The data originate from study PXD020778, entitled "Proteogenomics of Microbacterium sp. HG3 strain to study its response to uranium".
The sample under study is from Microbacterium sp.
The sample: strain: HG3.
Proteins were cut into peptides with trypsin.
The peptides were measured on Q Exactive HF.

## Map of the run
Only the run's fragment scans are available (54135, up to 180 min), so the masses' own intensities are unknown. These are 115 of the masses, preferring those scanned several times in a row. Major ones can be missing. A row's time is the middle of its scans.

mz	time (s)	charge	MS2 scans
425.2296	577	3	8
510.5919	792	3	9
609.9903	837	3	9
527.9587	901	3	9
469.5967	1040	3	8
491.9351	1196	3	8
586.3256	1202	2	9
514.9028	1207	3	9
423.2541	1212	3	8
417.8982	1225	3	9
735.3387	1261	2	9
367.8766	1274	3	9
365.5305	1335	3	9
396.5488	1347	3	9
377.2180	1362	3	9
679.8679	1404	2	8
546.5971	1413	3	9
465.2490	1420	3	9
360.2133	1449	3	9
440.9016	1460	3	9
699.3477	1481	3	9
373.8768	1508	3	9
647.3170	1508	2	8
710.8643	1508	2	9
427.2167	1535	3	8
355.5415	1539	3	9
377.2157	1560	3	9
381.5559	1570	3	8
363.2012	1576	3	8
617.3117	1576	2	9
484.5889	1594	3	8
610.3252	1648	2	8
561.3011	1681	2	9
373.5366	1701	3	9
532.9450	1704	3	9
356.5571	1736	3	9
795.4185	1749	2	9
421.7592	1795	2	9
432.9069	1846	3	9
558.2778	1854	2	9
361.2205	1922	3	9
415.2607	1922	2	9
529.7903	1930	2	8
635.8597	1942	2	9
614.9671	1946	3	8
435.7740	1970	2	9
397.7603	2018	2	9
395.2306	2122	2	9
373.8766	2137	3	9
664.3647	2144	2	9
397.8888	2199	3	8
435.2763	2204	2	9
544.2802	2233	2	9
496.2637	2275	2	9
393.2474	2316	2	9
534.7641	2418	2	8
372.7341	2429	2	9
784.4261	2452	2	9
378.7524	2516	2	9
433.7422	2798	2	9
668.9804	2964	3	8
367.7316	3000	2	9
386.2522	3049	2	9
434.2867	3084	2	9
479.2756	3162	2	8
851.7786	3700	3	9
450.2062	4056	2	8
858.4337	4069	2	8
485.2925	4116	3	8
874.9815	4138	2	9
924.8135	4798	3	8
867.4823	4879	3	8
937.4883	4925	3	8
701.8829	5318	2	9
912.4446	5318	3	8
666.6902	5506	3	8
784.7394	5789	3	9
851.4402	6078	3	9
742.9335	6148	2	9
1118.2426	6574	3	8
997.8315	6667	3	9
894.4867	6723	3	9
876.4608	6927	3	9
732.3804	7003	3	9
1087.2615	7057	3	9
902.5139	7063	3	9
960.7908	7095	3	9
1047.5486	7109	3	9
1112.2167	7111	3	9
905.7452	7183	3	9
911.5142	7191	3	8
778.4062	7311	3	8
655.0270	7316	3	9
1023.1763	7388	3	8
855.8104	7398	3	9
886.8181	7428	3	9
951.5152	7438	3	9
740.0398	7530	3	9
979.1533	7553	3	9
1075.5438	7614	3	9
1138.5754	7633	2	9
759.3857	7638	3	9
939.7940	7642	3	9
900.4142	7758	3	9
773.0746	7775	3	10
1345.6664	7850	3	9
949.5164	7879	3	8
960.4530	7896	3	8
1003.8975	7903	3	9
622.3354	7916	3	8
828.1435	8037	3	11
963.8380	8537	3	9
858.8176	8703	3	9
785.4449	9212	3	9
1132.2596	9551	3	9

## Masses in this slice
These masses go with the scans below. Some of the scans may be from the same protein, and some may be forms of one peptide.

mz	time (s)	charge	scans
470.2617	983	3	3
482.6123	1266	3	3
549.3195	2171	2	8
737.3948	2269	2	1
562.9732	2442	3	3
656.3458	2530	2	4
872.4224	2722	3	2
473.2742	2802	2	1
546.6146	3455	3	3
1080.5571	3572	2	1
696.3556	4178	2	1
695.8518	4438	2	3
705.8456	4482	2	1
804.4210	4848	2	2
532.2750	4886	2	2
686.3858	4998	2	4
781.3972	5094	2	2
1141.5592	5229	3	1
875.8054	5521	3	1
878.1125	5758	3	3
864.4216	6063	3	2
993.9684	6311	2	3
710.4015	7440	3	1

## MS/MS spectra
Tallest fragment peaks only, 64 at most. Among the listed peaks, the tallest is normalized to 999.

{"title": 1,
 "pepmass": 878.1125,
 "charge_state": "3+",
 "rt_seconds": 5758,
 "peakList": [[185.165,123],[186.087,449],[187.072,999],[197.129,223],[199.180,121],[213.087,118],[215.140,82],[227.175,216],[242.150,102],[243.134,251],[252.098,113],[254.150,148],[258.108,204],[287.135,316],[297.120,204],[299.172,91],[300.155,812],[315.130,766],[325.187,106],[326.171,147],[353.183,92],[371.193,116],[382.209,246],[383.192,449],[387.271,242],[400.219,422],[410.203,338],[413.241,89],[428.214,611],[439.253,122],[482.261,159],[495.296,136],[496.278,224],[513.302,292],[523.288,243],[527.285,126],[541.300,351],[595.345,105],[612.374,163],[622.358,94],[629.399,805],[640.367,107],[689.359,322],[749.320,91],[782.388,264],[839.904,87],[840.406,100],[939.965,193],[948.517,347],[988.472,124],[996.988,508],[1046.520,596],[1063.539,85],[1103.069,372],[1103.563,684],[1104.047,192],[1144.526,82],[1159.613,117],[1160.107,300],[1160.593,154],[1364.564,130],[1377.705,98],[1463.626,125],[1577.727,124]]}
Hits:
1) GAGELLVNSIDADGTRDGFDLELVR | 99%
From: Imidazole glycerol phosphate synthase subunit HisF (hisF, A0ACD4BB62, Microbacterium maritypicum)
Explained peaks: 387.271: y3 | 629.399: y5 | 948.517: y8 | 1063.539: y9 | 1377.705: y12 | 689.359: y12++ | 782.388: y14++ | 839.904: y15++ | 939.965: y17++ | 996.988: y18++ | 1046.520: y19++ | 1103.069: y20++ | 1159.613: y21++ | 186.087: b3 | 315.130: b4 | 428.214: b5 | 541.300: b6 | 640.367: b7 | 612.374: y5-NH3 | 988.472: y18-NH3++ | 297.120: b4-H2O | 410.203: b5-H2O | 523.288: b6-H2O | 622.358: b7-H2O | 287.135: a4 | 400.219: a5 | 513.302: a6 | 187.072: internal GE | 199.180: internal LL-CO | 215.140: internal EL-CO | 227.175: internal LL | 243.134: internal EL | 258.108: internal AGE | 300.155: internal GEL | 371.193: internal AGEL | 413.241: internal GELL | 840.406: y15++ 13C | 1103.563: y20++ 13C | 1160.107: y21++ 13C

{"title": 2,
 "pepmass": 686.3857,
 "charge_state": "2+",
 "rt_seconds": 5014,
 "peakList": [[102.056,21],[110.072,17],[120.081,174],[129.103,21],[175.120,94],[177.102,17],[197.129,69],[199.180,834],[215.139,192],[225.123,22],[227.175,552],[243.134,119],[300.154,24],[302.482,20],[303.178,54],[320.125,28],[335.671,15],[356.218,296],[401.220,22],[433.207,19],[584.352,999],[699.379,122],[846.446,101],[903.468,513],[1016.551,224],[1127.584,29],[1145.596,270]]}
Hits:
1) LIEIGFDPALGAR | 90%
From: ATP-dependent Clp protease ATP-binding subunit (PWF71_14845, A0AAJ5VA97, Microbacterium maritypicum)
Explained peaks: 175.120: y1 | 303.178: y3 | 584.352: y6 | 699.379: y7 | 846.446: y8 | 903.468: y9 | 1016.551: y10 | 1145.596: y11 | 227.175: b2 | 356.218: b3 | 1127.584: y11-H2O | 199.180: a2 | 215.139: internal IE-CO | 225.123: internal IE-H2O | 243.134: internal IE | 300.154: internal EIG | 320.125: internal GFD | 433.207: internal IGFD | 102.056: immonium E | 120.081: immonium F

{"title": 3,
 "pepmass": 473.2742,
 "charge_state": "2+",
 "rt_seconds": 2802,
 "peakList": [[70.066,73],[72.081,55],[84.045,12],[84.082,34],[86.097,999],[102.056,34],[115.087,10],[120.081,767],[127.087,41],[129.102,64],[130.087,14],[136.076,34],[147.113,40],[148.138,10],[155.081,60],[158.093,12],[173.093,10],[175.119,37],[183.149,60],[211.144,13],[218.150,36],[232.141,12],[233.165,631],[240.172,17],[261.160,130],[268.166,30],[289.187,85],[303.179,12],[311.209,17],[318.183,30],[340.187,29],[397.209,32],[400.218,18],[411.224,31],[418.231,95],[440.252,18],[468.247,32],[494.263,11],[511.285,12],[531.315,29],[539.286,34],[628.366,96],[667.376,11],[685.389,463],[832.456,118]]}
Hits:
1) LFGPIEAAK | 99%
From: Lysophospholipase (NMQ05_15855, A0ACD4BC47, Microbacterium maritypicum)
Explained peaks: 147.113: y1 | 218.150: y2 | 289.187: y3 | 418.231: y4 | 531.315: y5 | 628.366: y6 | 685.389: y7 | 832.456: y8 | 261.160: b2 | 318.183: b3 | 129.102: y1-H2O | 130.087: y1-NH3 | 400.218: y4-H2O | 667.376: y7-H2O | 233.165: a2 | 127.087: internal GP-CO | 155.081: internal GP | 183.149: internal PI-CO | 211.144: internal PI | 268.166: internal GPI | 340.187: internal PIE | 397.209: internal GPIE | 411.224: internal PIEA | 70.066: immonium P | 84.045: immonium E-H2O | 84.082: immonium K-NH3 | 86.097: immonium L/I | 102.056: immonium E | 120.081: immonium F

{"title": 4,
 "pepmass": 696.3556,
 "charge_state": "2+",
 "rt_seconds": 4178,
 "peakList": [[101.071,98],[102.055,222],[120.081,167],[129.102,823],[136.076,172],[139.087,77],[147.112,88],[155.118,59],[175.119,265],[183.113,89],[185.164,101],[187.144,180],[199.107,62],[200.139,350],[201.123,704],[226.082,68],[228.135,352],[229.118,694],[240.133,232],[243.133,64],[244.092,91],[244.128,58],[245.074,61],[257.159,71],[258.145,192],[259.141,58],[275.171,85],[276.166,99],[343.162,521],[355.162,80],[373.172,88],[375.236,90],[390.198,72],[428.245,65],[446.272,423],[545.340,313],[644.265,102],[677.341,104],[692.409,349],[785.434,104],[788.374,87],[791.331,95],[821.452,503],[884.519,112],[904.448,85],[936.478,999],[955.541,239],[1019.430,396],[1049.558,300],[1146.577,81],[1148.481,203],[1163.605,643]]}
Hits:
1) VENLDEFVAVTR | 90%
Explained peaks: 175.119: y1 | 276.166: y2 | 375.236: y3 | 446.272: y4 | 545.340: y5 | 692.409: y6 | 821.452: y7 | 936.478: y8 | 1049.558: y9 | 1163.605: y10 | 229.118: b2 | 343.162: b3 | 259.141: y2-NH3 | 1146.577: y10-NH3 | 201.123: a2 | 200.139: internal NL-CO | 226.082: internal EN-H2O | 228.135: internal NL | 244.092: internal EN | 245.074: internal DE | 102.055: immonium E | 120.081: immonium F

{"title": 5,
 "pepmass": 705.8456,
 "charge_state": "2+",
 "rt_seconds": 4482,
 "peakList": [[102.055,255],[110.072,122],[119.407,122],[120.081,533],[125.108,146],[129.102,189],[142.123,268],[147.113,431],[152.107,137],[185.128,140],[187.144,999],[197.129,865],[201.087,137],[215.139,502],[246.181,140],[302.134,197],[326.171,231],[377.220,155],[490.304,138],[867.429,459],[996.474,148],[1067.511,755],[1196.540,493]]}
Hits:
1) LTEAEFDDLMVK | 99%
Explained peaks: 147.113: y1 | 246.181: y2 | 377.220: y3 | 490.304: y4 | 867.429: y7 | 996.474: y8 | 1067.511: y9 | 1196.540: y10 | 215.139: b2 | 129.102: y1-H2O | 197.129: b2-H2O | 326.171: b3-H2O | 187.144: a2 | 201.087: internal EA | 302.134: internal TEA | 102.055: immonium E | 120.081: immonium F

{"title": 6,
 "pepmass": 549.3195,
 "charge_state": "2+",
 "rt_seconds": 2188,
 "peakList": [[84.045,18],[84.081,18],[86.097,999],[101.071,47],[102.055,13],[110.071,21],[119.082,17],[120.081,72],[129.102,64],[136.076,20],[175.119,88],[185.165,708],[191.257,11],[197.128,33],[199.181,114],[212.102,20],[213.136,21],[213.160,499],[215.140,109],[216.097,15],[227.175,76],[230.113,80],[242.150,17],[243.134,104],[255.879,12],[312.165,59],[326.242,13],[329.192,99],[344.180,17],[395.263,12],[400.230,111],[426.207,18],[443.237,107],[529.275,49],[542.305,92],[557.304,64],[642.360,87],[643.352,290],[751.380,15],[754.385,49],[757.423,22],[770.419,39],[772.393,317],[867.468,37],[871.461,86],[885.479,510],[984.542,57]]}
Hits:
1) IVIETVNPGR | 99%
Explained peaks: 175.119: y1 | 329.192: y3 | 443.237: y4 | 542.305: y5 | 643.352: y6 | 772.393: y7 | 885.479: y8 | 984.542: y9 | 213.160: b2 | 326.242: b3 | 312.165: y3-NH3 | 426.207: y4-NH3 | 754.385: y7-H2O | 867.468: y8-H2O | 185.165: a2 | 212.102: internal NP | 215.140: internal IE-CO | 243.134: internal IE | 344.180: internal IET | 84.045: immonium E-H2O | 86.097: immonium L/I | 102.055: immonium E

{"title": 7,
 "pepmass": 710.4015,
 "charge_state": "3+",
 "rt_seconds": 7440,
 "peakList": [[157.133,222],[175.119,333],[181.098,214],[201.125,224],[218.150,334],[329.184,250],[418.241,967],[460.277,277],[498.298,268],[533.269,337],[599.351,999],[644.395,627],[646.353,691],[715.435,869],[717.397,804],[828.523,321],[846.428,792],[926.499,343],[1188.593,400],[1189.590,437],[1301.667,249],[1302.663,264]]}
Hits:
1) RIDLTPTEFDLLAALLEAK | 99%
Explained peaks: 218.150: y2 | 460.277: y4 | 644.395: y6 | 715.435: y7 | 828.523: y8 | 717.397: y13++ | 498.298: b4 | 599.351: b5 | 926.499: b8 | 1188.593: b10 | 1301.667: b11 | 201.125: y2-NH3 | 329.184: y3-H2O | 1189.590: b10 13C | 1302.663: b11 13C
Probable second peptide in the scan: GGTLSPSIVTELEEALDTAAR (3+), giving 175.119: y1 | 418.241: y4 | 533.269: y5 | 646.353: y6 | 846.428: y8

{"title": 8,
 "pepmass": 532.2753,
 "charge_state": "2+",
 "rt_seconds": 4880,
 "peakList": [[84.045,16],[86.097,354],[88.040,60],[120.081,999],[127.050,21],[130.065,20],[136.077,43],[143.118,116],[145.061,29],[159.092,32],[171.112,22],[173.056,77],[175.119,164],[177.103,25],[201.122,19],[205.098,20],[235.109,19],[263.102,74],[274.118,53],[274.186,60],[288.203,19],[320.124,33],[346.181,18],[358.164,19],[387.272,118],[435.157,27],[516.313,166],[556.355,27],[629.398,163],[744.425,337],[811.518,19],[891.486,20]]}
Hits:
1) DGFDLELVR | 99%
From: Imidazole glycerol phosphate synthase subunit HisF (hisF, A0ACD4BB62, Microbacterium maritypicum)
Explained peaks: 175.119: y1 | 274.186: y2 | 387.272: y3 | 516.313: y4 | 629.398: y5 | 744.425: y6 | 891.486: y7 | 173.056: b2 | 320.124: b3 | 88.040: a1 | 145.061: a2 | 177.103: internal GF-CO | 205.098: internal GF | 235.109: internal FD-CO | 263.102: internal FD | 358.164: internal DLE | 84.045: immonium E-H2O | 86.097: immonium L/I | 120.081: immonium F

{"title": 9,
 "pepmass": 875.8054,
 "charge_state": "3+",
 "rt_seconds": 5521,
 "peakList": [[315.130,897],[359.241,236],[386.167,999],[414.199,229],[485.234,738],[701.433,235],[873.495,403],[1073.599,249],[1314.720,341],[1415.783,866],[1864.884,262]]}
Hits:
1) AGADAVLAASVFHTGALTVGDVKDALR | 90%
From: Imidazole glycerol phosphate synthase subunit HisF (hisF, A0ACD4BB62, Microbacterium maritypicum)
Explained peaks: 359.241: y3 | 701.433: y6 | 873.495: y8 | 1073.599: y10 | 1314.720: y13 | 1415.783: y14 | 315.130: b4 | 386.167: b5 | 485.234: b6

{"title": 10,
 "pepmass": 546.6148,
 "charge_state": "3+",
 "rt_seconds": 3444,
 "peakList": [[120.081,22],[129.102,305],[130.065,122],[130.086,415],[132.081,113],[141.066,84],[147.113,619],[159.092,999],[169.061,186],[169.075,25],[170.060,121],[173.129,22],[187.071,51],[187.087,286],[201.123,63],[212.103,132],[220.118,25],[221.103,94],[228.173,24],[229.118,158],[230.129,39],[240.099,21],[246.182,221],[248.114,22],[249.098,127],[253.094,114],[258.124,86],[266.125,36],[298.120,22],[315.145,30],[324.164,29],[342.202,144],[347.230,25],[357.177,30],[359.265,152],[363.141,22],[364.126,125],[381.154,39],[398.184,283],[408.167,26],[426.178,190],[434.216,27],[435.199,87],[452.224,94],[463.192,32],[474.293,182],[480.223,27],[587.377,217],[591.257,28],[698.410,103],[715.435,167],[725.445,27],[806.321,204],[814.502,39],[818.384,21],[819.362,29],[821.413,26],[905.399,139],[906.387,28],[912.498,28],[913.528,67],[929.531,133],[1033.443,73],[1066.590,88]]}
Hits:
1) EGAWQHDVQIDLVK | 99%
From: ABC transporter substrate-binding protein (MLI01_17770, A0A4Y4B843, Microbacterium maritypicum)
Explained peaks: 147.113: y1 | 246.182: y2 | 359.265: y3 | 474.293: y4 | 587.377: y5 | 715.435: y6 | 814.502: y7 | 929.531: y8 | 1066.590: y9 | 187.071: b2 | 129.102: y1-H2O | 130.086: y1-NH3 | 228.173: y2-H2O | 698.410: y6-NH3 | 912.498: y8-NH3 | 169.061: b2-H2O | 240.099: b3-H2O | 426.178: b4-H2O | 806.321: b7-H2O | 905.399: b8-H2O | 1033.443: b9-H2O | 201.123: internal ID-CO | 229.118: internal ID | 230.129: internal AW-CO | 253.094: internal HD | 258.124: internal AW | 266.125: internal QH | 315.145: internal WQ | 342.202: internal IDL | 357.177: internal QID | 381.154: internal QHD | 480.223: internal QHDV | 159.092: immonium W

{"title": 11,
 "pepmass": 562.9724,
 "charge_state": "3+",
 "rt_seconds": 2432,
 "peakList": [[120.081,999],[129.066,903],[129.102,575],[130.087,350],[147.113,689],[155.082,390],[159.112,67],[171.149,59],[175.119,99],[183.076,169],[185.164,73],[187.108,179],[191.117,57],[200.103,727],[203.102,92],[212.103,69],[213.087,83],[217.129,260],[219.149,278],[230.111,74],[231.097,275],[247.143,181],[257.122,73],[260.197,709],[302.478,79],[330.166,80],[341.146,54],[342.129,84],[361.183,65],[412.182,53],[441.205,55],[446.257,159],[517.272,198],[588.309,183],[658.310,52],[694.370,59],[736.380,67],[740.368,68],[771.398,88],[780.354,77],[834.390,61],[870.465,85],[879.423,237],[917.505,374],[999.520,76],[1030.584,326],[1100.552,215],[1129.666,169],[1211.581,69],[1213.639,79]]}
Hits:
1) AGAQTEVLSIRDGEIK | 99%
Explained peaks: 147.113: y1 | 260.197: y2 | 446.257: y4 | 917.505: y8 | 1030.584: y9 | 1129.666: y10 | 129.066: b2 | 200.103: b3 | 129.102: y1-H2O | 130.087: y1-NH3 | 412.182: b5-NH3 | 203.102: internal TE-CO | 212.103: internal QT-H2O | 213.087: internal TE-H2O | 230.111: internal QT | 231.097: internal TE | 257.122: internal GAQ | 330.166: internal TEV

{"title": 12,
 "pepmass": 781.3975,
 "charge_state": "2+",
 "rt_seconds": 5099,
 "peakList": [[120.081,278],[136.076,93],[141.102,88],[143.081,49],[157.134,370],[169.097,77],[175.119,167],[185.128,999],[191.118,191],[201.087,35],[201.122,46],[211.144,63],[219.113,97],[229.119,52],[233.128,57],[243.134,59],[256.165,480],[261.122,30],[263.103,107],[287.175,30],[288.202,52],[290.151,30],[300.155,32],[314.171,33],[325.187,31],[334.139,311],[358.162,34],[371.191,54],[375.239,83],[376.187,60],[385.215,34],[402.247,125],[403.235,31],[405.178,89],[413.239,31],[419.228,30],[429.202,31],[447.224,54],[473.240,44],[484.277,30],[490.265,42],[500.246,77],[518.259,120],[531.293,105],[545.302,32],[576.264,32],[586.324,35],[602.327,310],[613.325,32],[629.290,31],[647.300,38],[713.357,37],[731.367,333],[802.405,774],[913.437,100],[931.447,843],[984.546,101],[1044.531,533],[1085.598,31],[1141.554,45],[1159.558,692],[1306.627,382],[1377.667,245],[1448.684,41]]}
Hits:
1) LAAFDLEAEAENLR | 99%
Explained peaks: 175.119: y1 | 288.202: y2 | 402.247: y3 | 531.293: y4 | 602.327: y5 | 731.367: y6 | 802.405: y7 | 931.447: y8 | 1044.531: y9 | 1159.558: y10 | 1306.627: y11 | 1377.667: y12 | 185.128: b2 | 256.165: b3 | 403.235: b4 | 518.259: b5 | 385.215: y3-NH3 | 713.357: y6-H2O | 913.437: y8-H2O | 1141.554: y10-H2O | 500.246: b5-H2O | 157.134: a2 | 375.239: a4 | 490.265: a5 | 143.081: internal AA | 191.118: internal AF-CO | 201.087: internal EA | 201.122: internal DL-CO | 219.113: internal AF | 229.119: internal DL | 243.134: internal LE | 263.103: internal FD | 290.151: internal AAF | 314.171: internal LEA | 334.139: internal AFD | 358.162: internal DLE | 376.187: internal FDL | 405.178: internal AAFD | 447.224: internal AFDL | 120.081: immonium F

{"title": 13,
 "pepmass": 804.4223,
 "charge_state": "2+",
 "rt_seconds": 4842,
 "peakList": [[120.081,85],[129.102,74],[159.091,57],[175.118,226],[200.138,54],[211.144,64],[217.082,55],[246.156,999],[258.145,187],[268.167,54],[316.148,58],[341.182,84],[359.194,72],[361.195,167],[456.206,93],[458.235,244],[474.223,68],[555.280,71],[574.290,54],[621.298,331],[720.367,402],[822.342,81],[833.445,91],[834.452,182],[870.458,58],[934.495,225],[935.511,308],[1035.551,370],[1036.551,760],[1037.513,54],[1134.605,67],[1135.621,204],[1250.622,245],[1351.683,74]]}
Hits:
1) SGLTDVTTLVYPDAR | 90%
From: Lysophospholipase (NMQ05_15855, A0ACD4BC47, Microbacterium maritypicum)
Explained peaks: 175.118: y1 | 246.156: y2 | 458.235: y4 | 621.298: y5 | 720.367: y6 | 833.445: y7 | 934.495: y8 | 1035.551: y9 | 1134.605: y10 | 258.145: b3 | 359.194: b4 | 474.223: b5 | 341.182: b4-H2O | 456.206: b5-H2O | 555.280: b6-H2O | 870.458: b9-H2O | 217.082: internal TD | 316.148: internal TDV

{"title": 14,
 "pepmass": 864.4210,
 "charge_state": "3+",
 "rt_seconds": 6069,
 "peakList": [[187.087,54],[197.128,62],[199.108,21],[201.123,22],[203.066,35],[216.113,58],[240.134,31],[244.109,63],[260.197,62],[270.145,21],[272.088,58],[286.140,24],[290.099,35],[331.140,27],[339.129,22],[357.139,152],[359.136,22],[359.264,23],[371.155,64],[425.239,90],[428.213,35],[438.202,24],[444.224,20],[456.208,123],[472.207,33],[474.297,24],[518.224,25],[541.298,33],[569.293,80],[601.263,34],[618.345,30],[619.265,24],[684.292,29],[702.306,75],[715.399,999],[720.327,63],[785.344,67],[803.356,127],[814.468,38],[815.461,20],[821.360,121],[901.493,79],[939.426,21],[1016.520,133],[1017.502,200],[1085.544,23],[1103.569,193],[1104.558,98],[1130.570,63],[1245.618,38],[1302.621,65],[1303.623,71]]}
Hits:
1) TPASDFTTPVIDGWSDSVPGSDVLK | 99%
From: ABC transporter substrate-binding protein (MLI01_17770, A0A4Y4B843, Microbacterium maritypicum)
Explained peaks: 260.197: y2 | 359.264: y3 | 474.297: y4 | 618.345: y6 | 715.399: y7 | 814.468: y8 | 901.493: y9 | 1016.520: y10 | 1103.569: y11 | 199.108: b2 | 270.145: b3 | 472.207: b5 | 619.265: b6 | 720.327: b7 | 821.360: b8 | 1017.502: b10 | 1130.570: b11 | 1245.618: b12 | 1302.621: b13 | 1085.544: y11-H2O | 601.263: b6-H2O | 702.306: b7-H2O | 803.356: b8-H2O | 197.128: internal PV | 203.066: internal SD | 216.113: internal GW-CO | 244.109: internal GW | 272.088: internal SDS-H2O | 286.140: internal IDG | 290.099: internal SDS | 331.140: internal GWS | 357.139: internal PGSD | 359.136: internal DGW | 371.155: internal PASD | 425.239: internal PVID | 456.208: internal PGSDV | 518.224: internal PASDF | 569.293: internal PGSDVL | 1303.623: b13 13C

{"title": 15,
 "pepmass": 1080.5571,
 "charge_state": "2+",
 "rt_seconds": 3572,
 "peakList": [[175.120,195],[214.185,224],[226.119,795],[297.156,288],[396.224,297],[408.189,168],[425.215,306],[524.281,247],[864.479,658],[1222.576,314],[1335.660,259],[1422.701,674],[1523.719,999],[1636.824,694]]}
Hits:
1) GAPQAVLTSIDNEPEHLAAAR | 90%
From: Class I SAM-dependent methyltransferase (PWF71_10995, A0AAJ5SHE0, Microbacterium maritypicum)
Explained peaks: 175.120: y1 | 864.479: y8 | 1222.576: y11 | 1335.660: y12 | 1422.701: y13 | 1523.719: y14 | 1636.824: y15 | 226.119: b3 | 425.215: b5 | 524.281: b6 | 408.189: b5-NH3 | 297.156: internal APQ | 396.224: internal PQAV

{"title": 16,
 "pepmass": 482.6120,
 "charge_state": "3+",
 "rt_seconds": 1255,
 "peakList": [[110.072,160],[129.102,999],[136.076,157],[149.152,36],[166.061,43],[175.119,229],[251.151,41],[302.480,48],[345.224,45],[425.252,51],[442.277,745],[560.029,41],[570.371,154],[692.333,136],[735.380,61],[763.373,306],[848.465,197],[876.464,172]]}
Hits:
1) YRDSGLAIKPGLR | 99%
Explained peaks: 175.119: y1 | 345.224: y3 | 442.277: y4 | 570.371: y5 | 692.333: b6 | 763.373: b7 | 876.464: b8 | 425.252: y4-NH3 | 735.380: a7 | 848.465: a8 | 136.076: immonium Y

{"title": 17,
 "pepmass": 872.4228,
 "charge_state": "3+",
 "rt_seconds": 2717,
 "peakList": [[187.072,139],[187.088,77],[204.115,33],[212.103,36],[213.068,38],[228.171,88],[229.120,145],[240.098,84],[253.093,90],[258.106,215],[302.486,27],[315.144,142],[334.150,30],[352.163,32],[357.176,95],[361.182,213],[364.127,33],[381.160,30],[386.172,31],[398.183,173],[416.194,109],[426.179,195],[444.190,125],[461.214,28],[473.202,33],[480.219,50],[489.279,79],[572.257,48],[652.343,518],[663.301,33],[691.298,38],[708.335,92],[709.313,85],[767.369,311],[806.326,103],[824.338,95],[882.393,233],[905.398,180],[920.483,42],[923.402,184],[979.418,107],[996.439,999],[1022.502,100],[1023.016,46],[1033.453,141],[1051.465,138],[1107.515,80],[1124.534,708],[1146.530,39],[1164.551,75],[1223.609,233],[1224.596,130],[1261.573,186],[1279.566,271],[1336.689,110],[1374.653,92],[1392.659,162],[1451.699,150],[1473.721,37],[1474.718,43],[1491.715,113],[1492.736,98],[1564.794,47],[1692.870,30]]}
Compared with scan 10, the neutral mass is about 977.42 Da heavier. Recurring here: that scan's b2. Shifted by that mass: that scan's y1 to 1124.534 (y9 here), y2 to 1223.609 (y10 here), y3 to 1336.689 (y11 here), y4 to 1451.699 (y12 here), y5 to 1564.794 (y13 here).
Hits:
1) EGAWQHDVQIDLVKNDDYKGER | 99%
From: ABC transporter substrate-binding protein (MLI01_17770, A0A4Y4B843, Microbacterium maritypicum)
Explained peaks: 361.182: y3 | 489.279: y4 | 652.343: y5 | 767.369: y6 | 882.393: y7 | 996.439: y8 | 1124.534: y9 | 1223.609: y10 | 1336.689: y11 | 1451.699: y12 | 1564.794: y13 | 1692.870: y14 | 1022.502: y17++ | 187.072: b2 | 258.106: b3 | 444.190: b4 | 572.257: b5 | 709.313: b6 | 824.338: b7 | 923.402: b8 | 1051.465: b9 | 1164.551: b10 | 1279.566: b11 | 1392.659: b12 | 1491.715: b13 | 979.418: y8-NH3 | 1107.515: y9-NH3 | 240.098: b3-H2O | 426.179: b4-H2O | 691.298: b6-H2O | 806.326: b7-H2O | 905.398: b8-H2O | 1033.453: b9-H2O | 1146.530: b10-H2O | 1261.573: b11-H2O | 1374.653: b12-H2O | 1473.721: b13-H2O | 1474.718: b13-NH3 | 416.194: a4 | 228.171: internal VK | 229.120: internal ID | 253.093: internal HD | 315.144: internal WQ | 352.163: internal HDV | 357.176: internal QID | 473.202: internal KNDD | 480.219: internal QHDV

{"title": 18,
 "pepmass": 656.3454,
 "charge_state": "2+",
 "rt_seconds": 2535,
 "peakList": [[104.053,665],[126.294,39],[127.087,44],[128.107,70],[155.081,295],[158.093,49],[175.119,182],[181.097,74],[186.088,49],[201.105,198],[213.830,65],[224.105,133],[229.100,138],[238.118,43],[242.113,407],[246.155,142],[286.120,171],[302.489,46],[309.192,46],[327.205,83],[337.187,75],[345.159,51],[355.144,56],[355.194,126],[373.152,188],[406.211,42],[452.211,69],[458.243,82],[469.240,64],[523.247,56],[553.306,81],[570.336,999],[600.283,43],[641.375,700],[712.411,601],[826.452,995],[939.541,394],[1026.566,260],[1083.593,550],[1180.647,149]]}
Hits:
1) MPGSLNAAPLNAR | 99%
From: Lysophospholipase (NMQ05_15855, A0ACD4BC47, Microbacterium maritypicum)
Explained peaks: 175.119: y1 | 246.155: y2 | 570.336: y5 | 641.375: y6 | 712.411: y7 | 826.452: y8 | 939.541: y9 | 1026.566: y10 | 1083.593: y11 | 1180.647: y12 | 229.100: b2 | 286.120: b3 | 373.152: b4 | 600.283: b6 | 158.093: y1-NH3 | 553.306: y5-NH3 | 355.144: b4-H2O | 201.105: a2 | 345.159: a4 | 127.087: internal PG-CO | 155.081: internal PG | 186.088: internal NA | 224.105: internal PGS-H2O | 242.113: internal PGS | 469.240: internal PGSLN | 104.053: immonium M

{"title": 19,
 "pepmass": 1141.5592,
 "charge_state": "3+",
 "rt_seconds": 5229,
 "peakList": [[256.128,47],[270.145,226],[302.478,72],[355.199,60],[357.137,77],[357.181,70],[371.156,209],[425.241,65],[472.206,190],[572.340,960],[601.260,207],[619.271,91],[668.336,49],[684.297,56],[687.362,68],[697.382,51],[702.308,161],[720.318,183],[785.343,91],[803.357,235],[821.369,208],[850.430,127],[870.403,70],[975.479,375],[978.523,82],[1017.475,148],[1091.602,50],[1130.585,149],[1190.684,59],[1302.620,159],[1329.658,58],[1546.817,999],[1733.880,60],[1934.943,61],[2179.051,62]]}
Compared with scan 14, this peptide measures about 831.41 Da heavier. Recurring here: scan 14's b3, b5, b6, b7, b8, b11 and b13. Shifted by that mass: scan 14's y2 to 1091.602 (y9 here), y3 to 1190.684 (y10 here), y7 to 1546.817 (y14 here), y11 to 1934.943 (y18 here).
Hits:
1) TPASDFTTPVIDGWSDSVPGSDVLKYDPEKAK | 98%
From: ABC transporter substrate-binding protein (MLI01_17770, A0A4Y4B843, Microbacterium maritypicum)
Explained peaks: 572.340: y5 | 687.362: y6 | 850.430: y7 | 978.523: y8 | 1091.602: y9 | 1190.684: y10 | 1546.817: y14 | 1934.943: y18 | 270.145: b3 | 357.181: b4 | 472.206: b5 | 619.271: b6 | 720.318: b7 | 821.369: b8 | 1017.475: b10 | 1130.585: b11 | 1302.620: b13 | 601.260: b6-H2O | 702.308: b7-H2O | 803.357: b8-H2O | 256.128: internal PAS | 355.199: internal PEK | 371.156: internal PASD | 425.241: internal PVID | 668.336: internal PVIDGW

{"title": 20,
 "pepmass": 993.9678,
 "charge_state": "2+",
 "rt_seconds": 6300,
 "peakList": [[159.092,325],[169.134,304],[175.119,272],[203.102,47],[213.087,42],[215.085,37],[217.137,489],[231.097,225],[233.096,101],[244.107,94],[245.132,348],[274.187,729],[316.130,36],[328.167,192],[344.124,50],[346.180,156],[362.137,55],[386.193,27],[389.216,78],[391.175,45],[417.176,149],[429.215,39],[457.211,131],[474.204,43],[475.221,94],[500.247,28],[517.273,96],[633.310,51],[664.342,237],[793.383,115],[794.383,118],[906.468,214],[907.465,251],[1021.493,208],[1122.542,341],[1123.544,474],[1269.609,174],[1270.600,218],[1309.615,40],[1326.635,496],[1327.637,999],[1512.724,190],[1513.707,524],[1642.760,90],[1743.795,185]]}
Hits:
1) LMTEWGFTDLEFQDVR | 99%
Explained peaks: 175.119: y1 | 274.187: y2 | 389.216: y3 | 517.273: y4 | 664.342: y5 | 793.383: y6 | 906.468: y7 | 1021.493: y8 | 1122.542: y9 | 1269.609: y10 | 1326.635: y11 | 1512.724: y12 | 245.132: b2 | 346.180: b3 | 475.221: b4 | 500.247: y4-NH3 | 1309.615: y11-NH3 | 328.167: b3-H2O | 457.211: b4-H2O | 217.137: a2 | 203.102: internal TE-CO | 213.087: internal TE-H2O | 215.085: internal MT-H2O | 231.097: internal TE | 233.096: internal MT | 244.107: internal WG | 316.130: internal EW | 362.137: internal MTE | 391.175: internal WGF | 417.176: internal TEW | 159.092: immonium W | 794.383: y6 13C | 1123.544: y9 13C

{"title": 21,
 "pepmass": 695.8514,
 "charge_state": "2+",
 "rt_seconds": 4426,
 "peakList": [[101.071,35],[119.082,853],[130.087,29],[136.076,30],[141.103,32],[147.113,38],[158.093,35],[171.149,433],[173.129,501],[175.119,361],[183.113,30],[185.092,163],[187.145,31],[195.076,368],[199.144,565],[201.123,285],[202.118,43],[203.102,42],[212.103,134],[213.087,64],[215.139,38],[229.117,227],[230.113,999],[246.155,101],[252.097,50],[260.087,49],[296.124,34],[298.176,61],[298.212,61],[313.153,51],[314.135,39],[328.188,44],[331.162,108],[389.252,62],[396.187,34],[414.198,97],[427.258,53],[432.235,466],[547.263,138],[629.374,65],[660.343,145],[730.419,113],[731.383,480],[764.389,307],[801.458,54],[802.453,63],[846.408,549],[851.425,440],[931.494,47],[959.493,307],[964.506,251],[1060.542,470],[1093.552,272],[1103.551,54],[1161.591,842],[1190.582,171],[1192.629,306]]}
Hits:
1) TQTTLDALDWAR | 99%
From: Imidazole glycerol phosphate synthase subunit HisF (hisF, A0ACD4BB62, Microbacterium maritypicum)
Explained peaks: 175.119: y1 | 246.155: y2 | 432.235: y3 | 547.263: y4 | 660.343: y5 | 731.383: y6 | 846.408: y7 | 959.493: y8 | 1060.542: y9 | 1161.591: y10 | 230.113: b2 | 331.162: b3 | 158.093: y1-NH3 | 212.103: b2-H2O | 213.087: b2-NH3 | 313.153: b3-H2O | 314.135: b3-NH3 | 414.198: b4-H2O | 202.118: a2 | 185.092: internal TT-H2O | 187.145: internal TL-CO | 201.123: internal LD-CO | 203.102: internal TT | 215.139: internal TL | 229.117: internal LD | 101.071: immonium Q

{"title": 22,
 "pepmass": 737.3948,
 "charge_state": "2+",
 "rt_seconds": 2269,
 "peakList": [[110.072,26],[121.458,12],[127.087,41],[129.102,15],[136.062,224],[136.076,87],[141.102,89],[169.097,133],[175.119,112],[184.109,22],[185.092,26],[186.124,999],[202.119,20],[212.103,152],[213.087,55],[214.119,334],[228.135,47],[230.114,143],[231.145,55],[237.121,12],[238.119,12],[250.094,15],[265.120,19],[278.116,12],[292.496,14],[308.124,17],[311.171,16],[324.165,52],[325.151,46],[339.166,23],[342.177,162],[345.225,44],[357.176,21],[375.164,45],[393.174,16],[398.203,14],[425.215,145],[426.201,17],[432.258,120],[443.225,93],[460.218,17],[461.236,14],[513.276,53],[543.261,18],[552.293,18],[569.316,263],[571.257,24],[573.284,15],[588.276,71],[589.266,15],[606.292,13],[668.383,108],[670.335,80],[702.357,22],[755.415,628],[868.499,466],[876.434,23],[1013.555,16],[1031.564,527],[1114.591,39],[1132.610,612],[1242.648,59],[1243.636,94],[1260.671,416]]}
Hits:
1) NVQTYISVHSGLR | 99%
Explained peaks: 175.119: y1 | 345.225: y3 | 432.258: y4 | 569.316: y5 | 668.383: y6 | 755.415: y7 | 868.499: y8 | 1031.564: y9 | 1132.610: y10 | 1260.671: y11 | 214.119: b2 | 342.177: b3 | 443.225: b4 | 606.292: b5 | 552.293: y5-NH3 | 1013.555: y9-H2O | 1114.591: y10-H2O | 1242.648: y11-H2O | 1243.636: y11-NH3 | 324.165: b3-H2O | 325.151: b3-NH3 | 425.215: b4-H2O | 426.201: b4-NH3 | 588.276: b5-H2O | 589.266: b5-NH3 | 186.124: a2 | 202.119: internal QT-CO | 212.103: internal QT-H2O | 228.135: internal VQ | 230.114: internal QT | 237.121: internal TY-CO | 265.120: internal TY | 375.164: internal QTY-H2O | 393.174: internal QTY | 110.072: immonium H | 136.076: immonium Y

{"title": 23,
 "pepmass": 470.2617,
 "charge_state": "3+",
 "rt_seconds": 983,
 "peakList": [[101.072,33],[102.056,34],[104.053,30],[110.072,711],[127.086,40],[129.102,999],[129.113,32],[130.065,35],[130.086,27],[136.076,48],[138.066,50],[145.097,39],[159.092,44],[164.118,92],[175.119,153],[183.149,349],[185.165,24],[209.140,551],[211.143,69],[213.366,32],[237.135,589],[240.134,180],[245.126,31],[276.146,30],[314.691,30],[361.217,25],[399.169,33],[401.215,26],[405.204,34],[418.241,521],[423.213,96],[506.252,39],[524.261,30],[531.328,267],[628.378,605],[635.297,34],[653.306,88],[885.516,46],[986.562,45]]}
Hits:
1) HVWTEKPIGVSR | 99%
Explained peaks: 175.119: y1 | 361.217: y3 | 418.241: y4 | 531.328: y5 | 628.378: y6 | 314.691: y6++ | 885.516: y8 | 986.562: y9 | 237.135: b2 | 423.213: b3 | 524.261: b4 | 653.306: b5 | 245.126: y2-NH3 | 401.215: y4-NH3 | 405.204: b3-H2O | 506.252: b4-H2O | 635.297: b5-H2O | 209.140: a2 | 183.149: internal PI-CO | 211.143: internal PI | 102.056: immonium E | 110.072: immonium H | 129.113: immonium R | 159.092: immonium W

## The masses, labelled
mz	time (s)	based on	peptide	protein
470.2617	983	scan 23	HVWTEKPIGVSR	-
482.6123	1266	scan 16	YRDSGLAIKPGLR	-
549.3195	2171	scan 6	IVIETVNPGR	-
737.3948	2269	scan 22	NVQTYISVHSGLR	-
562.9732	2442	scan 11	AGAQTEVLSIRDGEIK	-
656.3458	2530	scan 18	MPGSLNAAPLNAR	Lysophospholipase (A0ACD4BC47)
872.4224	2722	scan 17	EGAWQHDVQIDLVKNDDYKGER	ABC transporter substrate-binding protein (A0A4Y4B843)
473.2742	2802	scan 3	LFGPIEAAK	Lysophospholipase (A0ACD4BC47)
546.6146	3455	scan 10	EGAWQHDVQIDLVK	ABC transporter substrate-binding protein (A0A4Y4B843)
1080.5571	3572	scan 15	GAPQAVLTSIDNEPEHLAAAR	Class I SAM-dependent methyltransferase (A0AAJ5SHE0)
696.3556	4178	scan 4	VENLDEFVAVTR	-
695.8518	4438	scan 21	TQTTLDALDWAR	hisF
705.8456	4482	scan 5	LTEAEFDDLMVK	-
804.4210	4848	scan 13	SGLTDVTTLVYPDAR	Lysophospholipase (A0ACD4BC47)
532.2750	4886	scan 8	DGFDLELVR	hisF
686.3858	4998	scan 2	LIEIGFDPALGAR	ATP-dependent Clp protease ATP-binding subunit (A0AAJ5VA97)
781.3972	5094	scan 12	LAAFDLEAEAENLR	-
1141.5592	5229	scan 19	TPASDFTTPVIDGWSDSVPGSDVLKYDPEKAK	ABC transporter substrate-binding protein (A0A4Y4B843)
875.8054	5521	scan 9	AGADAVLAASVFHTGALTVGDVKDALR	hisF
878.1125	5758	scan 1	GAGELLVNSIDADGTRDGFDLELVR	hisF
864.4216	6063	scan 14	TPASDFTTPVIDGWSDSVPGSDVLK	ABC transporter substrate-binding protein (A0A4Y4B843)
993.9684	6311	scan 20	LMTEWGFTDLEFQDVR	-
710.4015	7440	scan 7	RIDLTPTEFDLLAALLEAK	-

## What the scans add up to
- Scans 1, 8, 9 and 21: 4 peptides of Imidazole glycerol phosphate synthase subunit HisF (hisF, A0ACD4BB62, Microbacterium maritypicum). These scans cover residues 151-162, 168-192 and 220-246 of its 253 residues.
- Scans 3, 13 and 18: 3 peptides of Lysophospholipase (NMQ05_15855, A0ACD4BC47, Microbacterium maritypicum). These scans cover residues 144-156, 192-200 and 242-256 of its 283 residues.
- Scans 10, 14, 17 and 19: 4 peptides of ABC transporter substrate-binding protein (MLI01_17770, A0A4Y4B843, Microbacterium maritypicum). These scans cover residues 216-237 and 337-368 of its 547 residues.